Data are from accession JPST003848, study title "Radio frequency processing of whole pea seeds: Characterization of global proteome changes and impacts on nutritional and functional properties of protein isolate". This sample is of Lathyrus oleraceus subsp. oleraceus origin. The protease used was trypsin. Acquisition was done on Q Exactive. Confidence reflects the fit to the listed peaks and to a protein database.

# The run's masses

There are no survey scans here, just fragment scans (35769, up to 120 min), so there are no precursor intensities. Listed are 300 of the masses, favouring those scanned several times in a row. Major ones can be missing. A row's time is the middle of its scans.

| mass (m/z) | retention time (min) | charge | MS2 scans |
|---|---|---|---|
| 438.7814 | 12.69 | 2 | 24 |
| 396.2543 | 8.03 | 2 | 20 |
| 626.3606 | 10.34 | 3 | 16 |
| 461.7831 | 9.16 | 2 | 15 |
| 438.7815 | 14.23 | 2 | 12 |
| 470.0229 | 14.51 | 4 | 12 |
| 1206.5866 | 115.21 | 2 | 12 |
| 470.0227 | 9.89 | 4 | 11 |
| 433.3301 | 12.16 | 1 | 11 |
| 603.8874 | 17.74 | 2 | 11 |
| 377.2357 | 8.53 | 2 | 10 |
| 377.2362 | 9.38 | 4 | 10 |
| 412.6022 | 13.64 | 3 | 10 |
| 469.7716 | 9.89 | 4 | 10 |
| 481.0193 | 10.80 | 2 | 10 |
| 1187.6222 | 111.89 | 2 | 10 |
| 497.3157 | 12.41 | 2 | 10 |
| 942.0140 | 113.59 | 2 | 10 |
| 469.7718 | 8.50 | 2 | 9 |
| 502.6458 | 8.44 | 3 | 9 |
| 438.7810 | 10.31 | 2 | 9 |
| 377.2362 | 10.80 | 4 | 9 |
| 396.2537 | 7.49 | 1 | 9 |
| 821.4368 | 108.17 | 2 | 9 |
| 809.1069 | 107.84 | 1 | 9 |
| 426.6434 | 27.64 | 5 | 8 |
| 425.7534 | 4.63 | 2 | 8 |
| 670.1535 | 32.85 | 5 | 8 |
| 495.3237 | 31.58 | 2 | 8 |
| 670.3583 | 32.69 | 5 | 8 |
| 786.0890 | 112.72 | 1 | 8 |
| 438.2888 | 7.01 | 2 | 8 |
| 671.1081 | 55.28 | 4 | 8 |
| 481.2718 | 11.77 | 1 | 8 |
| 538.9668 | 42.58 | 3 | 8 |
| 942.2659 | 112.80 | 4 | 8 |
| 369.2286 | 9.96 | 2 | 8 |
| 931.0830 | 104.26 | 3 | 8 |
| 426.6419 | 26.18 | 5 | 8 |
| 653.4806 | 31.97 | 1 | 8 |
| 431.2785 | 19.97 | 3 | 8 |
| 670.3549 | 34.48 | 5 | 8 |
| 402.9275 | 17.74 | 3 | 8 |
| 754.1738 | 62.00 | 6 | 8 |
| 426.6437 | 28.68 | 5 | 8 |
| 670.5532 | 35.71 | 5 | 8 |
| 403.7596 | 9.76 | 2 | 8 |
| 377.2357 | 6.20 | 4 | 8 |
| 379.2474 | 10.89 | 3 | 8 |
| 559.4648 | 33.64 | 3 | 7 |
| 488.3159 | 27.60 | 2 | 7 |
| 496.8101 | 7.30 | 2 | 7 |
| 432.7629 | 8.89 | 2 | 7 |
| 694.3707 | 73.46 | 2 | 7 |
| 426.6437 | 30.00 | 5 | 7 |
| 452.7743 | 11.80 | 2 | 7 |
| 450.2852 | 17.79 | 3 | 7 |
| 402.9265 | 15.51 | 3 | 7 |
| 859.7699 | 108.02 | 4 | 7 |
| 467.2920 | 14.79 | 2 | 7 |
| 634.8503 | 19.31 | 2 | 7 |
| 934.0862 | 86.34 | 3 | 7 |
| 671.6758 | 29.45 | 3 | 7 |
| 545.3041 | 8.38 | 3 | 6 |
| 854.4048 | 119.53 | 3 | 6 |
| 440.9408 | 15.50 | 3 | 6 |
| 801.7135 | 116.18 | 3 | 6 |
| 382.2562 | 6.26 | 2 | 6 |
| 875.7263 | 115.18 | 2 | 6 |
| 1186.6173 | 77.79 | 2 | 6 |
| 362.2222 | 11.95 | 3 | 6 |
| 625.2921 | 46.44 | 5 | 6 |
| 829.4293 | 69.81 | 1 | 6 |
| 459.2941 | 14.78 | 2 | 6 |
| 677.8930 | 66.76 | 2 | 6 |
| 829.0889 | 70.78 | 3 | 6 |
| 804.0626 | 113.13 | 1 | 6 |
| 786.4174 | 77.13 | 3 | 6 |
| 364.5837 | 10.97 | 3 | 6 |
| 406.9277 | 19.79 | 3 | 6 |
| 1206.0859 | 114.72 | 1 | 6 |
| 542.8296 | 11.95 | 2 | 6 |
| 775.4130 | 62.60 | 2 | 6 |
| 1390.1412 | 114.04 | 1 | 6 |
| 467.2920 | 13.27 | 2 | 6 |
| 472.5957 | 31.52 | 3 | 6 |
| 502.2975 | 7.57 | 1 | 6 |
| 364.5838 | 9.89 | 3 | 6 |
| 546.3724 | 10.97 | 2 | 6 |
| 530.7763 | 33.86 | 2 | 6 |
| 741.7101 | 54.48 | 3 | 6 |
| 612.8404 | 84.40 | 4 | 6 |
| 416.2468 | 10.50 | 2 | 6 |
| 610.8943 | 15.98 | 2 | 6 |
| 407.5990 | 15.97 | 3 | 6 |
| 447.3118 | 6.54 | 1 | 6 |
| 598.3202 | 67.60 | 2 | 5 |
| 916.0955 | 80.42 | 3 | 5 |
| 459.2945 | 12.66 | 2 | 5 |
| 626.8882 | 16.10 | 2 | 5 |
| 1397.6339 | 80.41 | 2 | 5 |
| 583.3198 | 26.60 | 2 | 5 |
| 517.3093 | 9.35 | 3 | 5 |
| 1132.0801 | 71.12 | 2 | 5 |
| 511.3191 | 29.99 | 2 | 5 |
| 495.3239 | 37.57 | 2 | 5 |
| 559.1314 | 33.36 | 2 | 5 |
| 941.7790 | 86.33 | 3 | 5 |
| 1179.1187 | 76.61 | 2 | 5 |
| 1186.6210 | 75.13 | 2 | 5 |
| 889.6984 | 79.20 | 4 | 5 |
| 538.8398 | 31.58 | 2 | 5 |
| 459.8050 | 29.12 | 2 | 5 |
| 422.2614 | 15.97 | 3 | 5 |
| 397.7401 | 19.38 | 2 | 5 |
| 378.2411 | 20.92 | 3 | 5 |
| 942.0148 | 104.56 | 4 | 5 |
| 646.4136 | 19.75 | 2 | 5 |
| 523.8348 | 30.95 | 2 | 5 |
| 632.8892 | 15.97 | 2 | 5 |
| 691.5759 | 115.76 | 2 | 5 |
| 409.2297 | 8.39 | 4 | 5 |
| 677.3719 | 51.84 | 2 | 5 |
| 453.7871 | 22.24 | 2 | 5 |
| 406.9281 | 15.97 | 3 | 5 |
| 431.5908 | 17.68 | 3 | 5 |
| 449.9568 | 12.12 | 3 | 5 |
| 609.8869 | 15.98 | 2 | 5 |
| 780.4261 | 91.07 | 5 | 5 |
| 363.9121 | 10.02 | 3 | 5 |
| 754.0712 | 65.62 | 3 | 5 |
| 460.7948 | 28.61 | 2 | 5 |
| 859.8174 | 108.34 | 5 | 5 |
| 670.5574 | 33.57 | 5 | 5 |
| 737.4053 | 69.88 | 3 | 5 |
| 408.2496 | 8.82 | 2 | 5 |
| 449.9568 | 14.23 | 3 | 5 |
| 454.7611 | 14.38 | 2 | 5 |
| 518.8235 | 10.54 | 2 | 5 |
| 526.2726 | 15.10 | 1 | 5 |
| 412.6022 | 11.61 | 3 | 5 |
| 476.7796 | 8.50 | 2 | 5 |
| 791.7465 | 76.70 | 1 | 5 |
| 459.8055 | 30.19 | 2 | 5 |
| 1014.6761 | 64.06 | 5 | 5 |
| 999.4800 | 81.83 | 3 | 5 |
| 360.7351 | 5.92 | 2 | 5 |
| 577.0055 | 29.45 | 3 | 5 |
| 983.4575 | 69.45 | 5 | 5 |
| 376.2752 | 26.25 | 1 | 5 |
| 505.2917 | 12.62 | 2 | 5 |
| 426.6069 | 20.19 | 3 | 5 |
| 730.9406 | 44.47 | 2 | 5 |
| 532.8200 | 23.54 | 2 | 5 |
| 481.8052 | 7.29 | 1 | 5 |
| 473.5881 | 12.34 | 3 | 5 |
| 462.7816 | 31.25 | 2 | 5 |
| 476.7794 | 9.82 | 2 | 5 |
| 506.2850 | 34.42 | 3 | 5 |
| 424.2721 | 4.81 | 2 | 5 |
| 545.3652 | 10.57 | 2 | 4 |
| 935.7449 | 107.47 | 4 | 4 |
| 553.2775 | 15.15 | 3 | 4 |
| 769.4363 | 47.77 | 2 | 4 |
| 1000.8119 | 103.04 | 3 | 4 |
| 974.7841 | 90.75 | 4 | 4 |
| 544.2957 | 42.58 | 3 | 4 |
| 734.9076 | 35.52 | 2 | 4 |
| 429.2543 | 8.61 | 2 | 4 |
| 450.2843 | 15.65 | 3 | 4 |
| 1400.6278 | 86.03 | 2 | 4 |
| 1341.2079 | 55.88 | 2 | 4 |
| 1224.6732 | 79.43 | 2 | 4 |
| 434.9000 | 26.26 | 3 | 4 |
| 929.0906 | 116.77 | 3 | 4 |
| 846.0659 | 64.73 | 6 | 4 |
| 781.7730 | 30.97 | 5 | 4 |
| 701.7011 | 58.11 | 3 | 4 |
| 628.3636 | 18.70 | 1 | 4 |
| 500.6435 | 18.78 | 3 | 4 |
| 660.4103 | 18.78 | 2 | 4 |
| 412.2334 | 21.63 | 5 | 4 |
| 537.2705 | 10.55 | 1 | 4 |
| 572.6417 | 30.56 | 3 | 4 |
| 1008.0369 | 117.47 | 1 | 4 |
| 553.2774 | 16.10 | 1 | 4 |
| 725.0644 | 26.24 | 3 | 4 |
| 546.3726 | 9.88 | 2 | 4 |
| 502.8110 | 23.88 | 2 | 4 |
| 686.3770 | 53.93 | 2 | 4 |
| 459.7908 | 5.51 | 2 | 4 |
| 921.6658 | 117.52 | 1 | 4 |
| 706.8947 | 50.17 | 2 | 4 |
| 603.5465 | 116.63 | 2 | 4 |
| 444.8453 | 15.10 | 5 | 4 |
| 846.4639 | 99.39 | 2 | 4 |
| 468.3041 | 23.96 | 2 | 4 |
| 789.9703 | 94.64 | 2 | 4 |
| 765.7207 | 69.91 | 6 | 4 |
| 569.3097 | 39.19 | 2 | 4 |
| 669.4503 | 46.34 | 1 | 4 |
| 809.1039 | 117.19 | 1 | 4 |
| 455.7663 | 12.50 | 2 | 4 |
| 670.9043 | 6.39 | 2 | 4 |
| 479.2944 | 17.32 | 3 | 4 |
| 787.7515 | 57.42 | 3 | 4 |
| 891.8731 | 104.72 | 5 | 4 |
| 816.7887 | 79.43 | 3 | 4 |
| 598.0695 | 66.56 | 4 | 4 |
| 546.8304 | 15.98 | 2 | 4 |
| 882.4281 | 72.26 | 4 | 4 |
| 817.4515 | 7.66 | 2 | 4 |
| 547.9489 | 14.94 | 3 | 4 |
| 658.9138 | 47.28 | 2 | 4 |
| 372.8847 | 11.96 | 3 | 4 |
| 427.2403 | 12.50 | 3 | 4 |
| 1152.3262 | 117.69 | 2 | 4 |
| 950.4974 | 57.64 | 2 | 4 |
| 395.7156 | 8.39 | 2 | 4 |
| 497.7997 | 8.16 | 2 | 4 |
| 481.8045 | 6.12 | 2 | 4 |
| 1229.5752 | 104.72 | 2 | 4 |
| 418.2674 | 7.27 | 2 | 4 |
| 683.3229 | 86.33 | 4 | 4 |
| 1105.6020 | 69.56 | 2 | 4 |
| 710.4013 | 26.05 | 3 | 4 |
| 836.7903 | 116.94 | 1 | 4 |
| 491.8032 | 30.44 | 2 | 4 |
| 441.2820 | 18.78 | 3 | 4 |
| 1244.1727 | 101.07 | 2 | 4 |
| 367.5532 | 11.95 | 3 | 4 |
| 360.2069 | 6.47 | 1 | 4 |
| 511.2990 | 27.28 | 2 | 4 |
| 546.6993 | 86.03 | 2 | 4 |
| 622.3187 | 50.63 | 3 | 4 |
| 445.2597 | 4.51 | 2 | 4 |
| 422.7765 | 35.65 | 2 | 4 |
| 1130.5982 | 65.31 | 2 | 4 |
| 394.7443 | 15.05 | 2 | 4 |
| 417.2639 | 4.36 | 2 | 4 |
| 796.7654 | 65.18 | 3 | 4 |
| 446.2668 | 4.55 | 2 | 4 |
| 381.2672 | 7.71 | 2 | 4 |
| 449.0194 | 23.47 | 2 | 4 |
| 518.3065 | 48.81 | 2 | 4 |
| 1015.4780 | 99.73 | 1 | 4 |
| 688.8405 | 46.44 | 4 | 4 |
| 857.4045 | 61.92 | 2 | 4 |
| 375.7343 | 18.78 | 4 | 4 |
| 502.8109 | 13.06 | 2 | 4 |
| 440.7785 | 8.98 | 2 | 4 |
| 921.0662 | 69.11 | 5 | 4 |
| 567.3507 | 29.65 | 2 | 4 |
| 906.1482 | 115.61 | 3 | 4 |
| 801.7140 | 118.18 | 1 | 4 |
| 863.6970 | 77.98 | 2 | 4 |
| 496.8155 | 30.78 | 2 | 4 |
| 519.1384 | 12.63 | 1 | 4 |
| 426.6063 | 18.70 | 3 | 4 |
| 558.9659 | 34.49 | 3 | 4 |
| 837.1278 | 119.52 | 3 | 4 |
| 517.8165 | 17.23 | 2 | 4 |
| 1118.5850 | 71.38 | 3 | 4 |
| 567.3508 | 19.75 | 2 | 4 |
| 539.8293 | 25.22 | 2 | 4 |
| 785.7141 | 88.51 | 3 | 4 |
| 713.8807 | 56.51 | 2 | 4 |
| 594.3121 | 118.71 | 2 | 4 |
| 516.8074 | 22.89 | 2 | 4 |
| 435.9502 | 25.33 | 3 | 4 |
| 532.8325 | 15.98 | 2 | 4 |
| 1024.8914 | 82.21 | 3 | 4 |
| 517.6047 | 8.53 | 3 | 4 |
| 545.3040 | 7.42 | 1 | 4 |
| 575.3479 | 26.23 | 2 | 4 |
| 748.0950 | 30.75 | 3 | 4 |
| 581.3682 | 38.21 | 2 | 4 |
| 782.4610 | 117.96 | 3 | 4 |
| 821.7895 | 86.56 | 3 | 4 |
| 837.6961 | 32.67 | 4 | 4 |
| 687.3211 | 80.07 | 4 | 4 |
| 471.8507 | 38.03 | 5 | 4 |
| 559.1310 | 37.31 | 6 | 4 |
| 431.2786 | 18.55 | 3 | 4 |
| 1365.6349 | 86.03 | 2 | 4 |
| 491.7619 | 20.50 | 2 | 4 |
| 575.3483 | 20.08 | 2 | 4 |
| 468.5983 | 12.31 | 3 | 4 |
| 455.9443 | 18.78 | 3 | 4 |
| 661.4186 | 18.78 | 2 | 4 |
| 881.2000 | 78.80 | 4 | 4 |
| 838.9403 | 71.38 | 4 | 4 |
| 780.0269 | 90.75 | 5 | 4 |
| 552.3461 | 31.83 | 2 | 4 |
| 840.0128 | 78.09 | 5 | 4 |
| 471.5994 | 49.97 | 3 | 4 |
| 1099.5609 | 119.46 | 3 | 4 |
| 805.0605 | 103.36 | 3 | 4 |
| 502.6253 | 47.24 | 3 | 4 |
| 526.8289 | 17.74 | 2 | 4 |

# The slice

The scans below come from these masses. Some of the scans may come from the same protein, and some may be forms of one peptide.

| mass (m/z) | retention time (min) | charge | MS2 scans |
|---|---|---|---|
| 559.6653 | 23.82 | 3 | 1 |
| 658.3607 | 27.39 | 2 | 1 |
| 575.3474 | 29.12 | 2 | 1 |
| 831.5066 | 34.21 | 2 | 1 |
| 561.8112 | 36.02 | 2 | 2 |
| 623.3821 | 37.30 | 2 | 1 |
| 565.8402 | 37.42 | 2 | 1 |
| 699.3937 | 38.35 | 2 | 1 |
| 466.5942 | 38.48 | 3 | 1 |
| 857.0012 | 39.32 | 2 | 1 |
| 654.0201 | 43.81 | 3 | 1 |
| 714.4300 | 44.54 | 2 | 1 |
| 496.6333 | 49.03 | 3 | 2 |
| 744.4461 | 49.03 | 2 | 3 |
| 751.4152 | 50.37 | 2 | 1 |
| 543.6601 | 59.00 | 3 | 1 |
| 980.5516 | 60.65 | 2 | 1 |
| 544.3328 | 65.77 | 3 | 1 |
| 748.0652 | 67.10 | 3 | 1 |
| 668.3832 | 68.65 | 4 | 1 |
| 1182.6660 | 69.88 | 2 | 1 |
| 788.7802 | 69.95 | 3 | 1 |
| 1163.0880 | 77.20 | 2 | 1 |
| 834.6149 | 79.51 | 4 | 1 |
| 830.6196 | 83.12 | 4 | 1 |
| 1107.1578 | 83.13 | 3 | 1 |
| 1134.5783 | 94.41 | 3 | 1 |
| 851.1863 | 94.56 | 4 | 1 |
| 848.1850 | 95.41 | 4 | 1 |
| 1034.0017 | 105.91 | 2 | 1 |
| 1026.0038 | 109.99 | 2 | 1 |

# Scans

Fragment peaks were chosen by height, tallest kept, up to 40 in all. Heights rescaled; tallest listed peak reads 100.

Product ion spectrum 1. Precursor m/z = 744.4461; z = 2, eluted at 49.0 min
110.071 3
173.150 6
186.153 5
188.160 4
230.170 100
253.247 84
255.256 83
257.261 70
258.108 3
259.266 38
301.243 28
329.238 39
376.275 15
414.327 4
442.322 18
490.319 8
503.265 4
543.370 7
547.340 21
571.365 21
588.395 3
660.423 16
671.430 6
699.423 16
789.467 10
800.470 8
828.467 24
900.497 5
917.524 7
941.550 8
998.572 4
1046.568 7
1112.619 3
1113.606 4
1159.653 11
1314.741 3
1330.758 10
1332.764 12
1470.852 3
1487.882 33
Proposed peptides:
1) (+229.16)-VLEQELGNK(+229.16) 99%
From: a variant or close relative of Glutathione S-transferase (KIW84_010133, A0A9D4YMK6)
Annotated peaks: 230.170 [tag ion] | 301.243 [a1] | 329.238 [b1] | 376.275 [y1] | 414.327 [a2] | 442.322 [b2] | 490.319 [y2] | 543.370 [a3] | 547.340 [y3] | 571.365 [b3] | 660.423 [y4] | 671.430 [a4] | 699.423 [b4] | 789.467 [y5] | 800.470 [a5] | 828.467 [b5] | 900.497 [y6-17] | 917.524 [y6] | 941.550 [b6] | 998.572 [b7] | 1046.568 [y7] | 1112.619 [b8] | 1159.653 [y8] | 1487.882 [prec]

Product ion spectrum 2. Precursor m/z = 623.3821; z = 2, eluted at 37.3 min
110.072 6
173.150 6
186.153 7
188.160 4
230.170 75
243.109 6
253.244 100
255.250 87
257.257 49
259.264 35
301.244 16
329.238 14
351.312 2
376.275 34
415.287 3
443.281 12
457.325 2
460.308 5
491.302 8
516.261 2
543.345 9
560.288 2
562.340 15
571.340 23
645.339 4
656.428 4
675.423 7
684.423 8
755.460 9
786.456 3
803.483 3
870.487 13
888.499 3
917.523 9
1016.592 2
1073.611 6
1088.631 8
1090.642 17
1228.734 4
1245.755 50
Proposed peptides:
1) (+229.16)-VNQIADK(+229.16) 99%
From: Phospholipase D (KIW84_077038, A0A9D5A072)
Annotated peaks: 230.170 [tag ion] | 301.244 [a1] | 329.238 [b1] | 376.275 [y1] | 415.287 [a2] | 443.281 [b2] | 491.302 [y2] | 543.345 [a3] | 562.340 [y3] | 571.340 [b3] | 656.428 [a4] | 675.423 [y4] | 684.423 [b4] | 755.460 [b5] | 786.456 [y5-17] | 803.483 [y5] | 870.487 [b6] | 917.523 [y6] | 1245.755 [prec]

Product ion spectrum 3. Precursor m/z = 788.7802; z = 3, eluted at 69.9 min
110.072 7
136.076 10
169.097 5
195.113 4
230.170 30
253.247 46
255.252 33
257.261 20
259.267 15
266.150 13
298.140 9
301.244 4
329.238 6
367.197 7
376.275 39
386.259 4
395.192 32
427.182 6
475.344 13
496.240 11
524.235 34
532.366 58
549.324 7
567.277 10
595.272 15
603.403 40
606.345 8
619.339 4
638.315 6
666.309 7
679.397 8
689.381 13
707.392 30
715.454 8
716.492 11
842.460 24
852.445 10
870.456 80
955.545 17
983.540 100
Proposed peptides:
1) (+229.16)-VGYGTYLPPAEEAAIAGVK(+229.16) 99%
From: Elongation factor 1-gamma (KIW84_040009, A0A9D4X517)
Annotated peaks: 136.076 [immonium Y] | 169.097 [int PA] | 195.113 [int PP] | 230.170 [tag ion] | 266.150 [int PPA] | 298.140 [int PAE] | 301.244 [a1] | 329.238 [b1] | 376.275 [y1] | 386.259 [b2] | 395.192 [int PPAE] | 427.182 [int PAEE] | 475.344 [y2] | 524.235 [int PPAEE] | 532.366 [y3] | 549.324 [b3] | 595.272 [int PPAEEA] | 603.403 [y4] | 606.345 [b4] | 679.397 [a5] | 689.381 [b5-18] | 707.392 [b5] | 716.492 [y5] | 842.460 [a6] | 852.445 [b6-18] | 870.456 [b6] | 955.545 [a7] | 983.540 [b7]

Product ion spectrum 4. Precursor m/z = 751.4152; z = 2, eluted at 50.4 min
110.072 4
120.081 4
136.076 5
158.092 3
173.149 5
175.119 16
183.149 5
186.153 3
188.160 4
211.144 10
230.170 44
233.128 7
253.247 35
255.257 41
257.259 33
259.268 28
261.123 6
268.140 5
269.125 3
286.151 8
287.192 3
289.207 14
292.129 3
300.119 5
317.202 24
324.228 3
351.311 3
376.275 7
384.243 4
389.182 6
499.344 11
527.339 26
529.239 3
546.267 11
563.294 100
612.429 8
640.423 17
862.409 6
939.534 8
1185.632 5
Proposed peptides:
1) (+229.16)-SPLLPSDPYQR 99%
From: Glutathione S-transferase (KIW84_010133, A0A9D4YMK6)
Annotated peaks: 136.076 [immonium Y] | 158.092 [y1-17] | 175.119 [y1] | 183.149 [int PL-28] | 211.144 [int PL] | 230.170 [tag ion] | 233.128 [int PY-28] | 261.123 [int PY] | 286.151 [y2-17] | 289.207 [a1] | 292.129 [int YQ] | 300.119 [int PSD] | 317.202 [b1] | 324.228 [int PLL] | 389.182 [int PYQ] | 499.344 [a3] | 527.339 [b3] | 546.267 [y4-17] | 563.294 [y4] | 612.429 [a4] | 640.423 [b4] | 862.409 [y7] | 939.534 [b7] | 1185.632 [y10]

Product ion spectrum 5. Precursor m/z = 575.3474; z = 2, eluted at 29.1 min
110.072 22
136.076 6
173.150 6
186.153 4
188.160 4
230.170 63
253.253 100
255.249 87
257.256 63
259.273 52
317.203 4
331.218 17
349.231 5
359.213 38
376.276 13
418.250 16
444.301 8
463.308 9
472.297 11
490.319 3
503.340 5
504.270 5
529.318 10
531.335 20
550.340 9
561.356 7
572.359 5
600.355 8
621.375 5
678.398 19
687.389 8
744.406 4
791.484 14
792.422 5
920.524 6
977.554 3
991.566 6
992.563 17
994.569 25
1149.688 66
Proposed peptides:
1) (+229.16)-EIGASSK(+229.16) 99%
From: Hypersensitive-induced response protein-like protein 2 (KIW84_011944, A0A9D5BG83)
Annotated peaks: 230.170 [tag ion] | 331.218 [a1] | 359.213 [b1] | 376.276 [y1] | 444.301 [a2] | 463.308 [y2] | 472.297 [b2] | 529.318 [b3] | 550.340 [y3] | 572.359 [a4] | 600.355 [b4] | 621.375 [y4] | 678.398 [y5] | 687.389 [b5] | 791.484 [y6] | 1149.688 [prec]

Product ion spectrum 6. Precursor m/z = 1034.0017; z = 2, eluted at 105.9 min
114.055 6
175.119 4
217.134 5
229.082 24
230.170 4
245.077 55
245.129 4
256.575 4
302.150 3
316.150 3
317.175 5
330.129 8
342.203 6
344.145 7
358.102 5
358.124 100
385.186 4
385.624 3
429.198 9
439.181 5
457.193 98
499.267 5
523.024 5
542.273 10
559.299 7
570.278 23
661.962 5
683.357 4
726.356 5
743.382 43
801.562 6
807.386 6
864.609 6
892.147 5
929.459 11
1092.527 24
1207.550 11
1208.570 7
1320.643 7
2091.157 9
Proposed peptides:
1) (+42.01)-ADEVILLDYWPSPFGM(+15.99)R 99%
From: Glutathione S-transferase (KIW84_010133, A0A9D4YMK6)
Annotated peaks: 114.055 [b1] | 175.119 [y1] | 217.134 [int PF-28] | 229.082 [b2] | 245.077 [int DE] | 245.129 [int PF] | 302.150 [int PFG] | 330.129 [a3] | 342.203 [int EVI] | 344.145 [int DEV] | 358.124 [b3] | 429.198 [a4] | 439.181 [b4-18] | 457.193 [b4] | 559.299 [y5-64] | 570.278 [b5] | 683.357 [b6] | 743.382 [y7-64] | 807.386 [y7] | 929.459 [y8-64] | 1092.527 [y9-64] | 1207.550 [y10-64] | 1320.643 [y11-64]

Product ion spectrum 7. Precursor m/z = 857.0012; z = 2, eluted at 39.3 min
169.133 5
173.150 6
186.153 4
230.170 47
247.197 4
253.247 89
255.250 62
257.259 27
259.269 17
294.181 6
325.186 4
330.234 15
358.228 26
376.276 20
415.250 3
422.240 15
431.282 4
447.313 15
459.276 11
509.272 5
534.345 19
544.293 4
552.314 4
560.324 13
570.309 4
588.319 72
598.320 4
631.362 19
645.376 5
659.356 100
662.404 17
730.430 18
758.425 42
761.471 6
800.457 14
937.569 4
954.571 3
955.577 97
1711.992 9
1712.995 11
Proposed peptides:
1) (+229.16)-QTEAVPPVQSAK(+229.16) 99%
From: Elongation factor 1-gamma (KIW84_040009, A0A9D4X517)
Annotated peaks: 230.170 [tag ion] | 294.181 [int VPP] | 325.186 [int PVQ] | 330.234 [a1] | 358.228 [b1] | 376.276 [y1] | 422.240 [int PPVQ] | 431.282 [a2] | 447.313 [y2] | 459.276 [b2] | 509.272 [int PPVQS] | 534.345 [y3] | 560.324 [a3] | 570.309 [b3-18] | 588.319 [b3] | 631.362 [a4] | 645.376 [y4-17] | 659.356 [b4] | 662.404 [y4] | 730.430 [a5] | 758.425 [b5] | 761.471 [y5] | 937.569 [y7-18] | 955.577 [y7] | 1712.995 [prec]

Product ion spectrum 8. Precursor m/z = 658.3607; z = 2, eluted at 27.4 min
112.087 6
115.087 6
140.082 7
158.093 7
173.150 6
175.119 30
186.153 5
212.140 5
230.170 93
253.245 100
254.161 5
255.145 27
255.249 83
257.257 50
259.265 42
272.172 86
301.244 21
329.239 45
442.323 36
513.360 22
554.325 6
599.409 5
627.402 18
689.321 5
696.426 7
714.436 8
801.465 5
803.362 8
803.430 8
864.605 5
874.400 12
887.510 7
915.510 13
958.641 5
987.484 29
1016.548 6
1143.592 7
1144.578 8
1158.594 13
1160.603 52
Proposed peptides:
1) (+229.16)-VLANSSNEPR 99%
From: Fe2OG dioxygenase domain-containing protein (KIW84_061262, A0A9D4W1Y6)
Annotated peaks: 112.087 [immonium R-17] | 158.093 [y1-17] | 175.119 [y1] | 230.170 [tag ion] | 254.161 [y2-18] | 255.145 [y2-17] | 272.172 [y2] | 301.244 [a1] | 329.239 [b1] | 442.323 [b2] | 513.360 [b3] | 599.409 [a4] | 627.402 [b4] | 689.321 [y6] | 696.426 [b5-18] | 714.436 [b5] | 801.465 [b6] | 803.362 [y7] | 874.400 [y8] | 887.510 [a7] | 915.510 [b7] | 987.484 [y9]

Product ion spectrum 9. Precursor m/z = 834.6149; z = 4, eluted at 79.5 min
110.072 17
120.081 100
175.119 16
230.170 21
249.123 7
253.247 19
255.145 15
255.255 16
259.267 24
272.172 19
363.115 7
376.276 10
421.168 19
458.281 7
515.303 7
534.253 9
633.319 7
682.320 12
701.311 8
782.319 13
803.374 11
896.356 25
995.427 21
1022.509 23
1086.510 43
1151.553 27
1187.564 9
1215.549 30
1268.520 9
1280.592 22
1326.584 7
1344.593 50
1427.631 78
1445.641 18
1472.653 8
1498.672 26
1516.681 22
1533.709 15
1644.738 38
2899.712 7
Proposed peptides:
1) [+229.1629]-DGLM[+15.9949]ATHDEETAQFFEGTDVNC[+45.9877]VLC[+45.9877]PR 90%
From: Phospholipase D (KIW84_077038, A0A9D5A072)
Annotated peaks: 110.072 [immonium H] | 120.081 [immonium F] | 175.119 [y1] | 230.170 [tag ion] | 255.145 [y2-17] | 272.172 [y2] | 363.115 [int VNC[+45.9877]] | 421.168 [y3] | 515.303 [b3] | 534.253 [y4] | 633.319 [y5] | 782.319 [y6] | 896.356 [y7] | 995.427 [y8] | 1022.509 [b8-64] | 1086.510 [b8] | 1151.553 [b9-64] | 1215.549 [b9] | 1268.520 [y11] | 1280.592 [b10-64] | 1326.584 [b10-18] | 1344.593 [b10] | 1427.631 [b11-18] | 1445.641 [b11] | 1498.672 [b12-18] | 1516.681 [b12] | 1644.738 [b13]

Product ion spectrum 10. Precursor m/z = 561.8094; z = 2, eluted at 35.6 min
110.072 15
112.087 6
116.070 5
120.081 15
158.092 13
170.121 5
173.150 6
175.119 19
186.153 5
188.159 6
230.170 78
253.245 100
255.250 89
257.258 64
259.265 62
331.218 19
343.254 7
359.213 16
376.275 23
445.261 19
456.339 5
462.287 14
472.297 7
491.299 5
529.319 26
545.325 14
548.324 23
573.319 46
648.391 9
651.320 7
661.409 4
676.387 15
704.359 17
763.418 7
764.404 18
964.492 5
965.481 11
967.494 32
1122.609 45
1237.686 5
Proposed peptides:
1) (+229.16)-ELGFSQGR 99%
From: Fe2OG dioxygenase domain-containing protein (KIW84_061262, A0A9D4W1Y6)
Annotated peaks: 112.087 [immonium R-17] | 120.081 [immonium F] | 158.092 [y1-17] | 175.119 [y1] | 230.170 [tag ion] | 331.218 [a1] | 359.213 [b1] | 472.297 [b2] | 529.319 [b3] | 648.391 [a4] | 651.320 [y6] | 676.387 [b4] | 763.418 [b5] | 764.404 [y7] | 1122.609 [prec]
Probably co-isolated: (+229.16)-TNQMM(+15.99)GNIGDK(+229.16), 3+, precursor 561.63. Ions: 376.275 [y1] | 445.261 [b2] | 491.299 [y2] | 548.324 [y3] | 573.319 [b3] | 661.409 [y4] | 704.359 [b4]

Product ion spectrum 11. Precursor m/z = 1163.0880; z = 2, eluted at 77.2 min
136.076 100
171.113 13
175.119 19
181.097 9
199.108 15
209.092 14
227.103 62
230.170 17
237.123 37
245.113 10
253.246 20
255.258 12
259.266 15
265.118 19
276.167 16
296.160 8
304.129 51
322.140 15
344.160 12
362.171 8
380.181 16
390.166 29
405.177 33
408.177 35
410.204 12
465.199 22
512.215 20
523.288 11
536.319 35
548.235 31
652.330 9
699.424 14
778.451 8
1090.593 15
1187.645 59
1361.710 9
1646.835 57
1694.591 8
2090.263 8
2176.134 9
Proposed peptides:
1) (+42.01)-TTYGTIPTSSSPPTNLEFITR 99%
From: PRA1 family protein (KIW84_058086, A0A9D4X7Z2)
Annotated peaks: 136.076 [immonium Y] | 171.113 [int PT-28] | 175.119 [y1] | 181.097 [int PT-18] | 199.108 [int PT] | 227.103 [b2-18] | 237.123 [int TY-28] | 245.113 [b2] | 265.118 [int TY] | 276.167 [y2] | 296.160 [int PPT] | 304.129 [int TYG-18] | 322.140 [int TYG] | 380.181 [a3] | 390.166 [b3-18] | 408.177 [b3] | 410.204 [int PPTN] | 465.199 [b4] | 523.288 [int PPTNL] | 536.319 [y4] | 548.235 [b5-18] | 652.330 [int PPTNLE] | 778.451 [y6] | 1090.593 [y9] | 1187.645 [y10] | 1361.710 [y12] | 1646.835 [y15]

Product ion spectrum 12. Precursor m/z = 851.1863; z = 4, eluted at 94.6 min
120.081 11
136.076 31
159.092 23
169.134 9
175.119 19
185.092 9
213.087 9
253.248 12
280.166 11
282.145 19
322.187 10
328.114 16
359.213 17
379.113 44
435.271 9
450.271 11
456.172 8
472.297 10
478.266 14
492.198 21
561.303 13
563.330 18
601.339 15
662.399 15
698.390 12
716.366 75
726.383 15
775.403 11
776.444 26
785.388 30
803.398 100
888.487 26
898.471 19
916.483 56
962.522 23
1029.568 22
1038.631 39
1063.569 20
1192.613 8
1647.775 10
Proposed peptides:
1) (+229.16)-ELEDSIIPPSPVTFPDDQETWNVQLFR 99%
From: Phospholipase D (KIW84_077038, A0A9D5A072)
Annotated peaks: 120.081 [immonium F] | 159.092 [immonium W] | 175.119 [y1] | 185.092 [int PS] | 213.087 [int PD] | 282.145 [int PPS] | 322.187 [y2] | 328.114 [int PDD] | 359.213 [b1] | 435.271 [y3] | 456.172 [int PDDQ] | 472.297 [b2] | 478.266 [int PPSPV] | 563.330 [y4] | 601.339 [b3] | 662.399 [y5] | 716.366 [b4] | 775.403 [a5] | 776.444 [y6] | 785.388 [b5-18] | 803.398 [b5] | 888.487 [a6] | 898.471 [b6-18] | 916.483 [b6] | 962.522 [y7] | 1029.568 [b7] | 1063.569 [y8] | 1192.613 [y9] | 1647.775 [y13]

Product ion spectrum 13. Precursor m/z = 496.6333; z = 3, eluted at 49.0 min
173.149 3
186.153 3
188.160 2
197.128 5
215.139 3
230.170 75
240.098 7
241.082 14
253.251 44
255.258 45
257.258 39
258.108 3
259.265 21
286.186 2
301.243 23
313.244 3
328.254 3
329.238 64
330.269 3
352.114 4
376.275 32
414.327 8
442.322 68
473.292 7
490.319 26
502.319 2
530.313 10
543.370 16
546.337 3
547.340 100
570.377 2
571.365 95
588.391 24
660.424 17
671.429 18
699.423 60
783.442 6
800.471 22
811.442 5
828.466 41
The same neutral mass as scan 1, in a different charge state and at about the same time. Shared peaks include that scan's b2, b3, b4, b5, y1, y2, y3 and y4.
Proposed peptides:
1) (+229.16)-VLEQELGNK(+229.16) 99%
From: a variant or close relative of Glutathione S-transferase (KIW84_010133, A0A9D4YMK6)
Annotated peaks: 230.170 [tag ion] | 240.098 [int EQ-18] | 258.108 [int EQ] | 301.243 [a1] | 329.238 [b1] | 376.275 [y1] | 414.327 [a2] | 442.322 [b2] | 473.292 [y2-17] | 490.319 [y2] | 530.313 [y3-17] | 543.370 [a3] | 547.340 [y3] | 571.365 [b3] | 660.424 [y4] | 671.429 [a4] | 699.423 [b4] | 800.471 [a5] | 811.442 [b5-17] | 828.466 [b5]

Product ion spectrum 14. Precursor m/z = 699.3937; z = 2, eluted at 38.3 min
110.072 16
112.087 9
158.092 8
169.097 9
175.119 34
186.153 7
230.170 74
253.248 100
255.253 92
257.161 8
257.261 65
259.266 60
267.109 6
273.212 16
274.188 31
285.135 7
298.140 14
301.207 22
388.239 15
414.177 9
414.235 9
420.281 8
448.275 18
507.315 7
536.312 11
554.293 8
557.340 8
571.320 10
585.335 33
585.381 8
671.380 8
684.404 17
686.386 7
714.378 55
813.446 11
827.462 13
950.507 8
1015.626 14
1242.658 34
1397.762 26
Proposed peptides:
1) (+229.16)-AFHELPAEVR 99%
From: Fe2OG dioxygenase domain-containing protein (KIW84_061262, A0A9D4W1Y6)
Annotated peaks: 110.072 [immonium H] | 112.087 [immonium R-17] | 158.092 [y1-17] | 175.119 [y1] | 230.170 [tag ion] | 257.161 [y2-17] | 273.212 [a1] | 274.188 [y2] | 298.140 [int PAE] | 301.207 [b1] | 414.177 [int FHE] | 414.235 [b5^2] | 420.281 [a2] | 448.275 [b2] | 554.293 [y5-17] | 557.340 [a3] | 571.320 [y5] | 585.335 [b3] | 684.404 [y6] | 686.386 [a4] | 714.378 [b4] | 813.446 [y7] | 827.462 [b5] | 950.507 [y8]

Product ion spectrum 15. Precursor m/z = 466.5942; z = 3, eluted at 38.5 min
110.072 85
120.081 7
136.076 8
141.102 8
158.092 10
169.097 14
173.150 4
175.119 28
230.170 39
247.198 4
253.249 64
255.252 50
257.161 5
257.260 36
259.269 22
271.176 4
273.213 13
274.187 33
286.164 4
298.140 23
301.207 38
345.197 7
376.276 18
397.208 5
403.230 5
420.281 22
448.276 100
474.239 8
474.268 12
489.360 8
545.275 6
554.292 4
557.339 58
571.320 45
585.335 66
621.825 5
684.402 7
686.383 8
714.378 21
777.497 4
Same neutral mass as scan 14, in a different charge state and at about the same time. The peaks in common include scan 14's b1, b2, b3, b4, y1, y2, y5 and y6.
Proposed peptides:
1) (+229.16)-AFHELPAEVR 90%
From: Fe2OG dioxygenase domain-containing protein (KIW84_061262, A0A9D4W1Y6)
Annotated peaks: 110.072 [immonium H] | 120.081 [immonium F] | 141.102 [int PA-28] | 158.092 [y1-17] | 169.097 [int PA] | 175.119 [y1] | 230.170 [tag ion] | 257.161 [y2-17] | 273.213 [a1] | 274.187 [y2] | 286.164 [y5^2] | 298.140 [int PAE] | 301.207 [b1] | 397.208 [int PAEV] | 403.230 [y3] | 420.281 [a2] | 448.276 [b2] | 474.268 [y4] | 554.292 [y5-17] | 557.339 [a3] | 571.320 [y5] | 585.335 [b3] | 684.402 [y6] | 686.383 [a4] | 714.378 [b4]

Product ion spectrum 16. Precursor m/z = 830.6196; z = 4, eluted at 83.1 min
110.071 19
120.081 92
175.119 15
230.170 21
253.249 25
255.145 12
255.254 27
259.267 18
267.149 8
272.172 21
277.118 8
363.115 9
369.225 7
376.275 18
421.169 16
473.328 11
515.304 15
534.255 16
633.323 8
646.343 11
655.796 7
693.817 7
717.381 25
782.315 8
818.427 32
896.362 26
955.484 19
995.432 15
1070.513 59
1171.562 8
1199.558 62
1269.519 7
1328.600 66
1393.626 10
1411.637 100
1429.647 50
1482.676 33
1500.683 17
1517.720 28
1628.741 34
Relative to scan 9, this peptide measures about 15.98 Da lighter. The peaks in common include scan 9's y1, y2, y3, y4, y5, y6, y7 and y8. Moved by the same mass: that scan's b8 to 1070.513, b9 to 1199.558, b10 to 1328.600, b11 to 1429.647, b12 to 1500.683.
Proposed peptides:
1) [+229.1629]-DGLMATHDEETAQFFEGTDVNC[+45.9877]VLC[+45.9877]PR 90%
From: Phospholipase D (KIW84_077038, A0A9D5A072)
Annotated peaks: 110.071 [immonium H] | 120.081 [immonium F] | 175.119 [y1] | 230.170 [tag ion] | 255.145 [y2-17] | 272.172 [y2] | 277.118 [int FE] | 363.115 [int VNC[+45.9877]] | 421.169 [y3] | 515.304 [b3] | 534.255 [y4] | 633.323 [y5] | 646.343 [b4] | 655.796 [b10-18^2] | 717.381 [b5] | 782.315 [y6] | 818.427 [b6] | 896.362 [y7] | 955.484 [b7] | 995.432 [y8] | 1070.513 [b8] | 1171.562 [a9] | 1199.558 [b9] | 1328.600 [b10] | 1411.637 [b11-18] | 1429.647 [b11] | 1482.676 [b12-18] | 1500.683 [b12] | 1628.741 [b13]

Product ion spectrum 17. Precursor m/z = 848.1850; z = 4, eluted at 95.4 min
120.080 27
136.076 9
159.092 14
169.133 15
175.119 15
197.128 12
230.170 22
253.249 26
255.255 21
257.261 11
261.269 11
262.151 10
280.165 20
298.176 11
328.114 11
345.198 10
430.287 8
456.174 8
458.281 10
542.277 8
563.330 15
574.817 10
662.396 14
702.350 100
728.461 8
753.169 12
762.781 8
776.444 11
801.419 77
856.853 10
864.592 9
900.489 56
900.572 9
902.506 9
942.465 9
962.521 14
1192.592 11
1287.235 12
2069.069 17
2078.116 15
Proposed peptides:
1) (+229.16)-DLEDVVITPSPVTFPDDQETWNVQLFR 90%
From: a variant or close relative of Phospholipase D (KIW84_077038, A0A9D5A072)
Annotated peaks: 120.080 [immonium F] | 159.092 [immonium W] | 169.133 [int PV-28] | 175.119 [y1] | 197.128 [int PV] | 230.170 [tag ion] | 280.165 [int PVT-18] | 298.176 [int PVT] | 328.114 [int PDD] | 345.198 [b1] | 430.287 [a2] | 456.174 [int PDDQ] | 458.281 [b2] | 563.330 [y4] | 662.396 [y5] | 702.350 [b4] | 776.444 [y6] | 801.419 [b5] | 900.489 [b6] | 962.521 [y7]

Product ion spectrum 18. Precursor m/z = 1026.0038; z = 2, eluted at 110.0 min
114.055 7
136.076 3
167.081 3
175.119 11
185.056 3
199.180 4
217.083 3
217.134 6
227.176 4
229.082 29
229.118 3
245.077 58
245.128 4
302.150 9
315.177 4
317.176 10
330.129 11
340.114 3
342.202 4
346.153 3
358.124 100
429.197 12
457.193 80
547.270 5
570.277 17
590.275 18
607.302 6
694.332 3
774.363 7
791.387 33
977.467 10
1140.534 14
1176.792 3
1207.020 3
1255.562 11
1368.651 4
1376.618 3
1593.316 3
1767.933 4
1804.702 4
Relative to scan 6, the neutral mass is about 16.00 Da lighter. The peaks in common include that scan's b1, b2, b3, b4, b5 and y1. Moved by the same mass: scan 6's y7 to 791.387.
Proposed peptides:
1) (+42.01)-ADEVILLDYWPSPFGMR 99%
From: Glutathione S-transferase (KIW84_010133, A0A9D4YMK6)
Annotated peaks: 114.055 [b1] | 136.076 [immonium Y] | 175.119 [y1] | 199.180 [int IL-28] | 217.083 [int DE-28] | 217.134 [int PF-28] | 227.176 [int IL] | 229.082 [b2] | 229.118 [int EV] | 245.077 [int DE] | 245.128 [int PF] | 302.150 [int PFG] | 330.129 [a3] | 340.114 [b3-18] | 342.202 [int EVI] | 346.153 [y3-17] | 358.124 [b3] | 429.197 [a4] | 457.193 [b4] | 570.277 [b5] | 590.275 [y5-17] | 607.302 [y5] | 694.332 [y6] | 774.363 [y7-17] | 791.387 [y7] | 977.467 [y8] | 1140.534 [y9] | 1255.562 [y10] | 1368.651 [y11]

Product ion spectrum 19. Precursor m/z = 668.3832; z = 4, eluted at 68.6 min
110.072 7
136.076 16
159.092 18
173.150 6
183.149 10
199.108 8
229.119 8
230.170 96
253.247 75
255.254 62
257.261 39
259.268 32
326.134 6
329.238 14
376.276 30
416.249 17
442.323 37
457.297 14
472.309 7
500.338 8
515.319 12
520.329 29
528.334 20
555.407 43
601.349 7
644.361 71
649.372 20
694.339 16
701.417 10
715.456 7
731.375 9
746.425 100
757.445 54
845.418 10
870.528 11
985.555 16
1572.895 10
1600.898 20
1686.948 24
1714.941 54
Proposed peptides:
1) (+229.16)-WVEILDEEK(+229.16)NPIPEGSK(+229.16) 99%
From: Phospholipase D (KIW84_077038, A0A9D5A072)
Annotated peaks: 159.092 [immonium W] | 229.119 [int VE] | 230.170 [tag ion] | 376.276 [y1] | 416.249 [b1] | 472.309 [int K(+229.16)N] | 515.319 [b2] | 520.329 [y3] | 601.349 [int EK(+229.16)N] | 644.361 [b3] | 649.372 [y4] | 731.375 [int DEEK(+229.16)] | 746.425 [y5] | 757.445 [b4] | 870.528 [b5] | 985.555 [b6] | 1572.895 [a9] | 1600.898 [b9] | 1686.948 [a10] | 1714.941 [b10]

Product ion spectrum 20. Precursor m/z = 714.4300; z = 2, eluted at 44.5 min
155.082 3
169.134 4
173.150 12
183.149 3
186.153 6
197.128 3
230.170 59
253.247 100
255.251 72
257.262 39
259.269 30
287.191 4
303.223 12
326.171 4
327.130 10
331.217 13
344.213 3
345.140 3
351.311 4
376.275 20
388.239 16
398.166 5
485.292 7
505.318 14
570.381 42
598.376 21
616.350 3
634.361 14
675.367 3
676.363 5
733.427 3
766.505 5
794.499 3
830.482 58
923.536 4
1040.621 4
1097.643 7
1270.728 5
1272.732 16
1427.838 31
Proposed peptides:
1) (+229.16)-TGPIPVEEK(+229.16) 99%
From: Fe2OG dioxygenase domain-containing protein (KIW84_061262, A0A9D4W1Y6)
Annotated peaks: 230.170 [tag ion] | 303.223 [a1] | 326.171 [int PVE] | 331.217 [b1] | 376.275 [y1] | 388.239 [b2] | 485.292 [b3] | 505.318 [y2] | 570.381 [a4] | 598.376 [b4] | 616.350 [y3-18] | 634.361 [y3] | 733.427 [y4] | 766.505 [a6] | 794.499 [b6] | 830.482 [y5] | 923.536 [b7] | 1040.621 [y7] | 1097.643 [y8]

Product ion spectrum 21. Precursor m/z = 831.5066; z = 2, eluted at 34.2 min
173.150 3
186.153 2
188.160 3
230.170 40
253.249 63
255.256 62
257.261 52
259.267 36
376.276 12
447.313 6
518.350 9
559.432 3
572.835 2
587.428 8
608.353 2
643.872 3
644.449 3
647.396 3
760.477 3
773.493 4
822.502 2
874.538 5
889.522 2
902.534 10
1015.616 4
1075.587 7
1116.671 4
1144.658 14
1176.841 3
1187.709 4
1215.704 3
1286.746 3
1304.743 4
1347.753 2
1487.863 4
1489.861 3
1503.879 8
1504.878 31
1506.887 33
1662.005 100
Proposed peptides:
1) (+229.16)-K(+229.16)GEELEAAK(+229.16) 99%
From: Glutathione S-transferase (KIW84_010133, A0A9D4YMK6)
Annotated peaks: 230.170 [tag ion] | 376.276 [y1] | 447.313 [y2] | 518.350 [y3] | 559.432 [a1] | 572.835 [b6^2] | 587.428 [b1] | 608.353 [b7^2] | 643.872 [b8^2] | 644.449 [b2] | 647.396 [y4] | 760.477 [y5] | 773.493 [b3] | 822.502 [prec-18^2] | 874.538 [a4] | 889.522 [y6] | 902.534 [b4] | 1015.616 [b5] | 1075.587 [y8] | 1116.671 [a6] | 1144.658 [b6] | 1187.709 [a7] | 1215.704 [b7] | 1286.746 [b8] | 1662.005 [prec]

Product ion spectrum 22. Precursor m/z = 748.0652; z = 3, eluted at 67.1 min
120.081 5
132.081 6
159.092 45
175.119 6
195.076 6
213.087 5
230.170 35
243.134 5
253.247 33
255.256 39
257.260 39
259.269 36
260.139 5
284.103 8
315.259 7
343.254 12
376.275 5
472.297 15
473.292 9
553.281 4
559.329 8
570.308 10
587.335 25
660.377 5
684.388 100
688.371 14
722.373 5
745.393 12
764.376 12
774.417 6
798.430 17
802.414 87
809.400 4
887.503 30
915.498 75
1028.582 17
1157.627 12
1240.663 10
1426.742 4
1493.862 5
Proposed peptides:
1) (+229.16)-LSEEARSEGFSETITK(+229.16) 55%
From: Uncharacterized protein (KIW84_056830, A0A9D5AHC6), if the peptide is right
Annotated peaks: 120.081 [immonium F] | 230.170 [tag ion] | 315.259 [a1] | 343.254 [b1] | 376.275 [y1] | 559.329 [b3] | 660.377 [a4] | 688.371 [b4] | 1240.663 [y9]

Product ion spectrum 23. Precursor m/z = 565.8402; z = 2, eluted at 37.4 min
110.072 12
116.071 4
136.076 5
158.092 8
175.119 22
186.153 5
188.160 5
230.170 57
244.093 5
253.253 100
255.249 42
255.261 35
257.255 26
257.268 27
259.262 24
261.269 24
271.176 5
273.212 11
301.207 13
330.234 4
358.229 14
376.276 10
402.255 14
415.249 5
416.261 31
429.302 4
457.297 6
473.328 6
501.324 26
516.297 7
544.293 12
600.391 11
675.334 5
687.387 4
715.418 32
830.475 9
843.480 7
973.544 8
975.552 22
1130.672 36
Proposed peptides:
1) (+229.16)-ATVVDQIR 99%
From: Fe2OG dioxygenase domain-containing protein (KIW84_061262, A0A9D4W1Y6)
Annotated peaks: 158.092 [y1-17] | 175.119 [y1] | 230.170 [tag ion] | 271.176 [y2-17] | 273.212 [a1] | 301.207 [b1] | 402.255 [b2] | 416.261 [y3] | 473.328 [a3] | 501.324 [b3] | 600.391 [b4] | 715.418 [b5] | 830.475 [y7] | 843.480 [b6] | 1130.672 [prec]

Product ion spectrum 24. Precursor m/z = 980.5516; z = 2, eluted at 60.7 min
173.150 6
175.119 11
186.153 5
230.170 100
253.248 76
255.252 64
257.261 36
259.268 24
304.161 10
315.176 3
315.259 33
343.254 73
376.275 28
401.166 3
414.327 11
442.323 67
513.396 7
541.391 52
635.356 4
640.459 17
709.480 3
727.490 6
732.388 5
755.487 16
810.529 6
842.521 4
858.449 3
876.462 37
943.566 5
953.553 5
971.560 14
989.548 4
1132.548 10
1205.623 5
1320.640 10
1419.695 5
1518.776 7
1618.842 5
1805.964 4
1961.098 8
Proposed peptides:
1) (+229.16)-IVVVDSELPGSGSDK(+229.16) 99%
From: Phospholipase D (KIW84_077038, A0A9D5A072)
Annotated peaks: 230.170 [tag ion] | 315.259 [a1] | 343.254 [b1] | 376.275 [y1] | 414.327 [a2] | 442.323 [b2] | 513.396 [a3] | 541.391 [b3] | 635.356 [y4] | 640.459 [b4] | 727.490 [a5] | 755.487 [b5] | 842.521 [b6] | 858.449 [y7-18] | 876.462 [y7] | 943.566 [a7] | 953.553 [b7-18] | 971.560 [b7] | 989.548 [y8] | 1205.623 [y10] | 1320.640 [y11] | 1518.776 [y13]

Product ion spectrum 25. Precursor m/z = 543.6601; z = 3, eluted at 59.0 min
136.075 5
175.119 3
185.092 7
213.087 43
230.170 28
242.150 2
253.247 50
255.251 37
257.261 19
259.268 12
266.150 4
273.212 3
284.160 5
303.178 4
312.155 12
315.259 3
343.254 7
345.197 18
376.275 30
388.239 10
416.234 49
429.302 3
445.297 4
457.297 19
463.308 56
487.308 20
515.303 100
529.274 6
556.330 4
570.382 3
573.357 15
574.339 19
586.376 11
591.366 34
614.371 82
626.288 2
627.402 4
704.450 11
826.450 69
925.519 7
Proposed peptides:
1) (+229.16)-DAVVPDVLQSK(+229.16) 99%
From: Large ribosomal subunit protein eL27 (RPL27, Q05462)
Annotated peaks: 185.092 [int PD-28] | 213.087 [int PD] | 230.170 [tag ion] | 242.150 [int LQ] | 312.155 [int VPD] | 345.197 [b1] | 376.275 [y1] | 388.239 [a2] | 416.234 [b2] | 445.297 [y2-18] | 463.308 [y2] | 487.308 [a3] | 515.303 [b3] | 573.357 [y3-18] | 574.339 [y3-17] | 586.376 [a4] | 591.366 [y3] | 614.371 [b4] | 704.450 [y4] | 826.450 [b6] | 925.519 [b7]

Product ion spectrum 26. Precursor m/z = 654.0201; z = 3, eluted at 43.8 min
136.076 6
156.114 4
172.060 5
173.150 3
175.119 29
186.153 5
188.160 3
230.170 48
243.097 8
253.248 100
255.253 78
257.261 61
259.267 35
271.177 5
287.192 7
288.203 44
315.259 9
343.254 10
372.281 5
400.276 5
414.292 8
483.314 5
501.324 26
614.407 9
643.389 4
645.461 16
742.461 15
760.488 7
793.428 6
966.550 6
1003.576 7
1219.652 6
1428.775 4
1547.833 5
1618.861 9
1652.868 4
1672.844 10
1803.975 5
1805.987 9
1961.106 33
Proposed peptides:
1) (+229.16)-GITYEYK(+229.16)DEDLR 99%
From: a variant or close relative of Glutathione S-transferase (KIW84_010133, A0A9D4YMK6)
Annotated peaks: 136.076 [immonium Y] | 175.119 [y1] | 230.170 [tag ion] | 271.177 [y2-17] | 287.192 [b1] | 288.203 [y2] | 372.281 [a2] | 400.276 [b2] | 483.314 [b3-18] | 501.324 [b3] | 793.428 [b5] | 1428.775 [b8] | 1672.844 [b10]
Probably co-isolated: (+229.16)-LASLQSENEDLK(+229.16)R, 3+, precursor 654.38. Ions: 414.292 [b2] | 614.407 [b4] | 645.461 [y3] | 742.461 [b5] | 760.488 [y4] | 1003.576 [y6] | 1219.652 [y8] | 1547.833 [y11] | 1618.861 [y12]

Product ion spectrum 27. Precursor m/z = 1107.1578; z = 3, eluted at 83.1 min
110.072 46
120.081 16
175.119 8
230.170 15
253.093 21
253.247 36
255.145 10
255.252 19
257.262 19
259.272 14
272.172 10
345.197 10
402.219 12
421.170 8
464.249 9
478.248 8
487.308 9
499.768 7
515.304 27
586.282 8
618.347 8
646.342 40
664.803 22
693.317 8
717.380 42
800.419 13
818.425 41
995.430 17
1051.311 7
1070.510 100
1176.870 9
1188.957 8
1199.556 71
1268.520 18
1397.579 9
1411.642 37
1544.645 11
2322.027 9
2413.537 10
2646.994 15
The same neutral mass as scan 16, in a different charge state and at about the same time. Shared peaks include that scan's b5, b6, b8, b9, y1, y2, y3 and y8.
Proposed peptides:
1) [+229.1629]-DGLMATHDEETAQFFEGTDVNC[+45.9877]VLC[+45.9877]PR 90%
From: Phospholipase D (KIW84_077038, A0A9D5A072)
Annotated peaks: 110.072 [immonium H] | 120.081 [immonium F] | 175.119 [y1] | 230.170 [tag ion] | 253.093 [int HD] | 255.145 [y2-17] | 272.172 [y2] | 345.197 [b1] | 402.219 [b2] | 421.170 [y3] | 478.248 [b7^2] | 487.308 [a3] | 515.304 [b3] | 618.347 [a4] | 646.342 [b4] | 664.803 [b10^2] | 717.380 [b5] | 800.419 [b6-18] | 818.425 [b6] | 995.430 [y8] | 1070.510 [b8] | 1199.556 [b9] | 1268.520 [y11] | 1397.579 [y12] | 1411.642 [b11-18] | 1544.645 [y13]

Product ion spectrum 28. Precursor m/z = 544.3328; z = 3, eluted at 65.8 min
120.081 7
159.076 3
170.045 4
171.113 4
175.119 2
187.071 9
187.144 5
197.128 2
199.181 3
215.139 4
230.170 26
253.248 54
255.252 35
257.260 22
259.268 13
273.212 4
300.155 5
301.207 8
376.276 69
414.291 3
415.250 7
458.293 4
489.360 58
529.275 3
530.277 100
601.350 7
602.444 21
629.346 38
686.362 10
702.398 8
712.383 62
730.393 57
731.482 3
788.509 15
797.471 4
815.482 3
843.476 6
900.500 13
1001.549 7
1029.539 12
Proposed peptides:
1) (+229.16)-AGGDVTLGELLK(+229.16) 99%
From: Phospholipase D (KIW84_077038, A0A9D5A072)
Annotated peaks: 159.076 [int GE-28] | 171.113 [int LG] | 187.071 [int GE] | 187.144 [int TL-28] | 197.128 [int TL-18] | 215.139 [int TL] | 230.170 [tag ion] | 273.212 [a1] | 300.155 [int LGE] | 301.207 [b1] | 376.276 [y1] | 415.250 [b3] | 489.360 [y2] | 530.277 [b4] | 601.350 [a5] | 602.444 [y3] | 629.346 [b5] | 702.398 [a6] | 712.383 [b6-18] | 730.393 [b6] | 731.482 [y4] | 788.509 [y5] | 815.482 [a7] | 843.476 [b7] | 900.500 [b8] | 1001.549 [a9] | 1029.539 [b9]

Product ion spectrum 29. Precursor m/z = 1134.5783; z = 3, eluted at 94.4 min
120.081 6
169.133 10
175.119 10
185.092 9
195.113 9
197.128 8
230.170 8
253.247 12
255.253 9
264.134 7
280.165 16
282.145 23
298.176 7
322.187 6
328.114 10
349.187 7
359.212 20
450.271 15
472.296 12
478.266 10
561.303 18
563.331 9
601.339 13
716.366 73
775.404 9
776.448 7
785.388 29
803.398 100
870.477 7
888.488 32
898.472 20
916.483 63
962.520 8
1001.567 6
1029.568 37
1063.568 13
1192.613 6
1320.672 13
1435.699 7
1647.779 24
The same neutral mass as scan 12, in a different charge state and at about the same time. Recurring here: scan 12's y1, y2, y4, y6, y7, y8, y9 and y13.
Proposed peptides:
1) (+229.16)-ELEDSIIPPSPVTFPDDQETWNVQLFR 99%
From: Phospholipase D (KIW84_077038, A0A9D5A072)
Annotated peaks: 120.081 [immonium F] | 169.133 [int PV-28] | 175.119 [y1] | 185.092 [int PS] | 195.113 [int PP] | 197.128 [int PV] | 230.170 [tag ion] | 264.134 [int PPS-18] | 280.165 [int PVT-18] | 282.145 [int PPS] | 298.176 [int PVT] | 322.187 [y2] | 328.114 [int PDD] | 359.212 [b1] | 472.296 [b2] | 478.266 [int PPSPV] | 563.331 [y4] | 601.339 [b3] | 716.366 [b4] | 775.404 [a5] | 776.448 [y6] | 785.388 [b5-18] | 803.398 [b5] | 888.488 [a6] | 898.472 [b6-18] | 916.483 [b6] | 962.520 [y7] | 1001.567 [a7] | 1029.568 [b7] | 1063.568 [y8] | 1192.613 [y9] | 1320.672 [y10] | 1435.699 [y11] | 1647.779 [y13]

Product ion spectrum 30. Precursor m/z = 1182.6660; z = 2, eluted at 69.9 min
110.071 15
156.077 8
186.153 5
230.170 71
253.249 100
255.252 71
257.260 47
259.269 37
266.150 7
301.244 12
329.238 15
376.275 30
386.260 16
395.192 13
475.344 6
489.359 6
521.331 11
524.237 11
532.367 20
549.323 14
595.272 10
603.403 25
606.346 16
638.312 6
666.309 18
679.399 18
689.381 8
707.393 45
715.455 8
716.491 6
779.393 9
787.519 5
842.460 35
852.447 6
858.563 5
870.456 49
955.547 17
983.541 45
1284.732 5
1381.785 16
The same neutral mass as scan 3, in a different charge state and at about the same time. Shared peaks include that scan's b5, b6, b7, y1, y2, y3, y4 and y5.
Proposed peptides:
1) (+229.16)-VGYGTYLPPAEEAAIAGVK(+229.16) 99%
From: Elongation factor 1-gamma (KIW84_040009, A0A9D4X517)
Annotated peaks: 230.170 [tag ion] | 266.150 [int PPA] | 301.244 [a1] | 329.238 [b1] | 376.275 [y1] | 386.260 [b2] | 395.192 [int PPAE] | 475.344 [y2] | 521.331 [a3] | 524.237 [int PPAEE] | 532.367 [y3] | 549.323 [b3] | 595.272 [int PPAEEA] | 603.403 [y4] | 606.346 [b4] | 679.399 [a5] | 689.381 [b5-18] | 707.393 [b5] | 716.491 [y5] | 787.519 [y6] | 842.460 [a6] | 852.447 [b6-18] | 858.563 [y7] | 870.456 [b6] | 955.547 [a7] | 983.541 [b7] | 1284.732 [y11] | 1381.785 [y12]

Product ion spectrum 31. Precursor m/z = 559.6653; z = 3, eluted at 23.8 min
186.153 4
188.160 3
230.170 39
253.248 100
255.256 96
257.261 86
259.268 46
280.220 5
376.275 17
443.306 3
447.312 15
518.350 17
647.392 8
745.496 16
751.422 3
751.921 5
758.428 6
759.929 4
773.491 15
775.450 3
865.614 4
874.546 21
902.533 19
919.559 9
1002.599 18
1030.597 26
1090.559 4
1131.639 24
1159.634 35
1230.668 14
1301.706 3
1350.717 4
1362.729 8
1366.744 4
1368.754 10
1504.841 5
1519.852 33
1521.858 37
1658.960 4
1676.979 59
Proposed peptides:
1) (+229.16)-K(+229.16)GEEQEAAK(+229.16) 99%
From: a variant or close relative of Glutathione S-transferase (KIW84_010133, A0A9D4YMK6)
Annotated peaks: 230.170 [tag ion] | 376.275 [y1] | 447.312 [y2] | 518.350 [y3] | 647.392 [y4] | 745.496 [a3] | 758.428 [y5-17] | 773.491 [b3] | 775.450 [y5] | 902.533 [b4] | 1002.599 [a5] | 1030.597 [b5] | 1090.559 [y8] | 1131.639 [a6] | 1159.634 [b6] | 1230.668 [b7] | 1301.706 [b8] | 1676.979 [prec]

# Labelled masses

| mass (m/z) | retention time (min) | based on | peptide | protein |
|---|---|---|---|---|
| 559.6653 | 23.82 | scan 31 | (+229.16)-K(+229.16)GEEQEAAK(+229.16) | a variant or close relative of Glutathione S-transferase (A0A9D4YMK6) |
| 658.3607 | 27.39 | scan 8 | (+229.16)-VLANSSNEPR | Fe2OG dioxygenase domain-containing protein (A0A9D4W1Y6) |
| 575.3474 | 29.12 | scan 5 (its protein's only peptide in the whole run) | (+229.16)-EIGASSK(+229.16) | Hypersensitive-induced response protein-like protein 2 (A0A9D5BG83) (rests on one peptide) |
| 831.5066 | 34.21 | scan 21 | (+229.16)-K(+229.16)GEELEAAK(+229.16) | Glutathione S-transferase (A0A9D4YMK6) |
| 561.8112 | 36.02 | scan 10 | (+229.16)-ELGFSQGR | Fe2OG dioxygenase domain-containing protein (A0A9D4W1Y6) |
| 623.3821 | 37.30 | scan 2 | (+229.16)-VNQIADK(+229.16) | Phospholipase D (A0A9D5A072) |
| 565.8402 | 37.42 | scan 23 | (+229.16)-ATVVDQIR | Fe2OG dioxygenase domain-containing protein (A0A9D4W1Y6) |
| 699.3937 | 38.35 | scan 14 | (+229.16)-AFHELPAEVR | Fe2OG dioxygenase domain-containing protein (A0A9D4W1Y6) |
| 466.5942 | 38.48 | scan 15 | (+229.16)-AFHELPAEVR | Fe2OG dioxygenase domain-containing protein (A0A9D4W1Y6) |
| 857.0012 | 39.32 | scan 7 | (+229.16)-QTEAVPPVQSAK(+229.16) | Elongation factor 1-gamma (A0A9D4X517) |
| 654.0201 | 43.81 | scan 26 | (+229.16)-GITYEYK(+229.16)DEDLR | a variant or close relative of Glutathione S-transferase (A0A9D4YMK6) |
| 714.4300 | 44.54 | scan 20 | (+229.16)-TGPIPVEEK(+229.16) | Fe2OG dioxygenase domain-containing protein (A0A9D4W1Y6) |
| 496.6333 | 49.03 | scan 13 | (+229.16)-VLEQELGNK(+229.16) | a variant or close relative of Glutathione S-transferase (A0A9D4YMK6) |
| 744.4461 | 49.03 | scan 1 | (+229.16)-VLEQELGNK(+229.16) | a variant or close relative of Glutathione S-transferase (A0A9D4YMK6) |
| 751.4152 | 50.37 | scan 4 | (+229.16)-SPLLPSDPYQR | Glutathione S-transferase (A0A9D4YMK6) |
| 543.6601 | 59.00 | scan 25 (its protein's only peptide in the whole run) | (+229.16)-DAVVPDVLQSK(+229.16) | RPL27 (rests on one peptide) |
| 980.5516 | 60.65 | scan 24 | (+229.16)-IVVVDSELPGSGSDK(+229.16) | Phospholipase D (A0A9D5A072) |
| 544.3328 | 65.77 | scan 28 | (+229.16)-AGGDVTLGELLK(+229.16) | Phospholipase D (A0A9D5A072) |
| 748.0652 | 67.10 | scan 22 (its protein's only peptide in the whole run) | (+229.16)-LSEEARSEGFSETITK(+229.16) (uncertain) | Uncharacterized protein (A0A9D5AHC6), if the peptide is right (rests on one peptide) |
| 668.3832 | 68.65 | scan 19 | (+229.16)-WVEILDEEK(+229.16)NPIPEGSK(+229.16) | Phospholipase D (A0A9D5A072) |
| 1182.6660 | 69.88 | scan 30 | (+229.16)-VGYGTYLPPAEEAAIAGVK(+229.16) | Elongation factor 1-gamma (A0A9D4X517) |
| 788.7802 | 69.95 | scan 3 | (+229.16)-VGYGTYLPPAEEAAIAGVK(+229.16) | Elongation factor 1-gamma (A0A9D4X517) |
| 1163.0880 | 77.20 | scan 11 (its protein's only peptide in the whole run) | (+42.01)-TTYGTIPTSSSPPTNLEFITR | PRA1 family protein (A0A9D4X7Z2) (rests on one peptide) |
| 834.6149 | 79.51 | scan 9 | [+229.1629]-DGLM[+15.9949]ATHDEETAQFFEGTDVNC[+45.9877]VLC[+45.9877]PR | Phospholipase D (A0A9D5A072) |
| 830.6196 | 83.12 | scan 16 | [+229.1629]-DGLMATHDEETAQFFEGTDVNC[+45.9877]VLC[+45.9877]PR | Phospholipase D (A0A9D5A072) |
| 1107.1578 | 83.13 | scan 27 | [+229.1629]-DGLMATHDEETAQFFEGTDVNC[+45.9877]VLC[+45.9877]PR | Phospholipase D (A0A9D5A072) |
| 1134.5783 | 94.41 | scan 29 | (+229.16)-ELEDSIIPPSPVTFPDDQETWNVQLFR | Phospholipase D (A0A9D5A072) |
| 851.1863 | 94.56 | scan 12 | (+229.16)-ELEDSIIPPSPVTFPDDQETWNVQLFR | Phospholipase D (A0A9D5A072) |
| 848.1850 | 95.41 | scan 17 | (+229.16)-DLEDVVITPSPVTFPDDQETWNVQLFR | a variant or close relative of Phospholipase D (A0A9D5A072) |
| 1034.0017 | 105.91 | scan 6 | (+42.01)-ADEVILLDYWPSPFGM(+15.99)R | Glutathione S-transferase (A0A9D4YMK6) |
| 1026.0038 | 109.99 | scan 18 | (+42.01)-ADEVILLDYWPSPFGMR | Glutathione S-transferase (A0A9D4YMK6) |

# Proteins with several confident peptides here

- Scans 1, 4, 6, 13, 18, 21, 26 and 31: 6 peptides of Glutathione S-transferase (KIW84_010133, A0A9D4YMK6) or of its close relatives.
- Scans 2, 9, 12, 16, 17, 19, 24, 27, 28 and 29: 7 peptides of Phospholipase D (KIW84_077038, A0A9D5A072) or of its close relatives.
- Scans 3, 7 and 30: 2 peptides of Elongation factor 1-gamma (KIW84_040009, A0A9D4X517). These scans cover residues 117-135 and 208-219 of its 413 residues.
- Scans 8, 10, 14, 15, 20 and 23: 5 peptides of Fe2OG dioxygenase domain-containing protein (KIW84_061262, A0A9D4W1Y6). These scans cover residues 78-85, 115-124, 160-168, 209-216 and 296-305 of its 364 residues.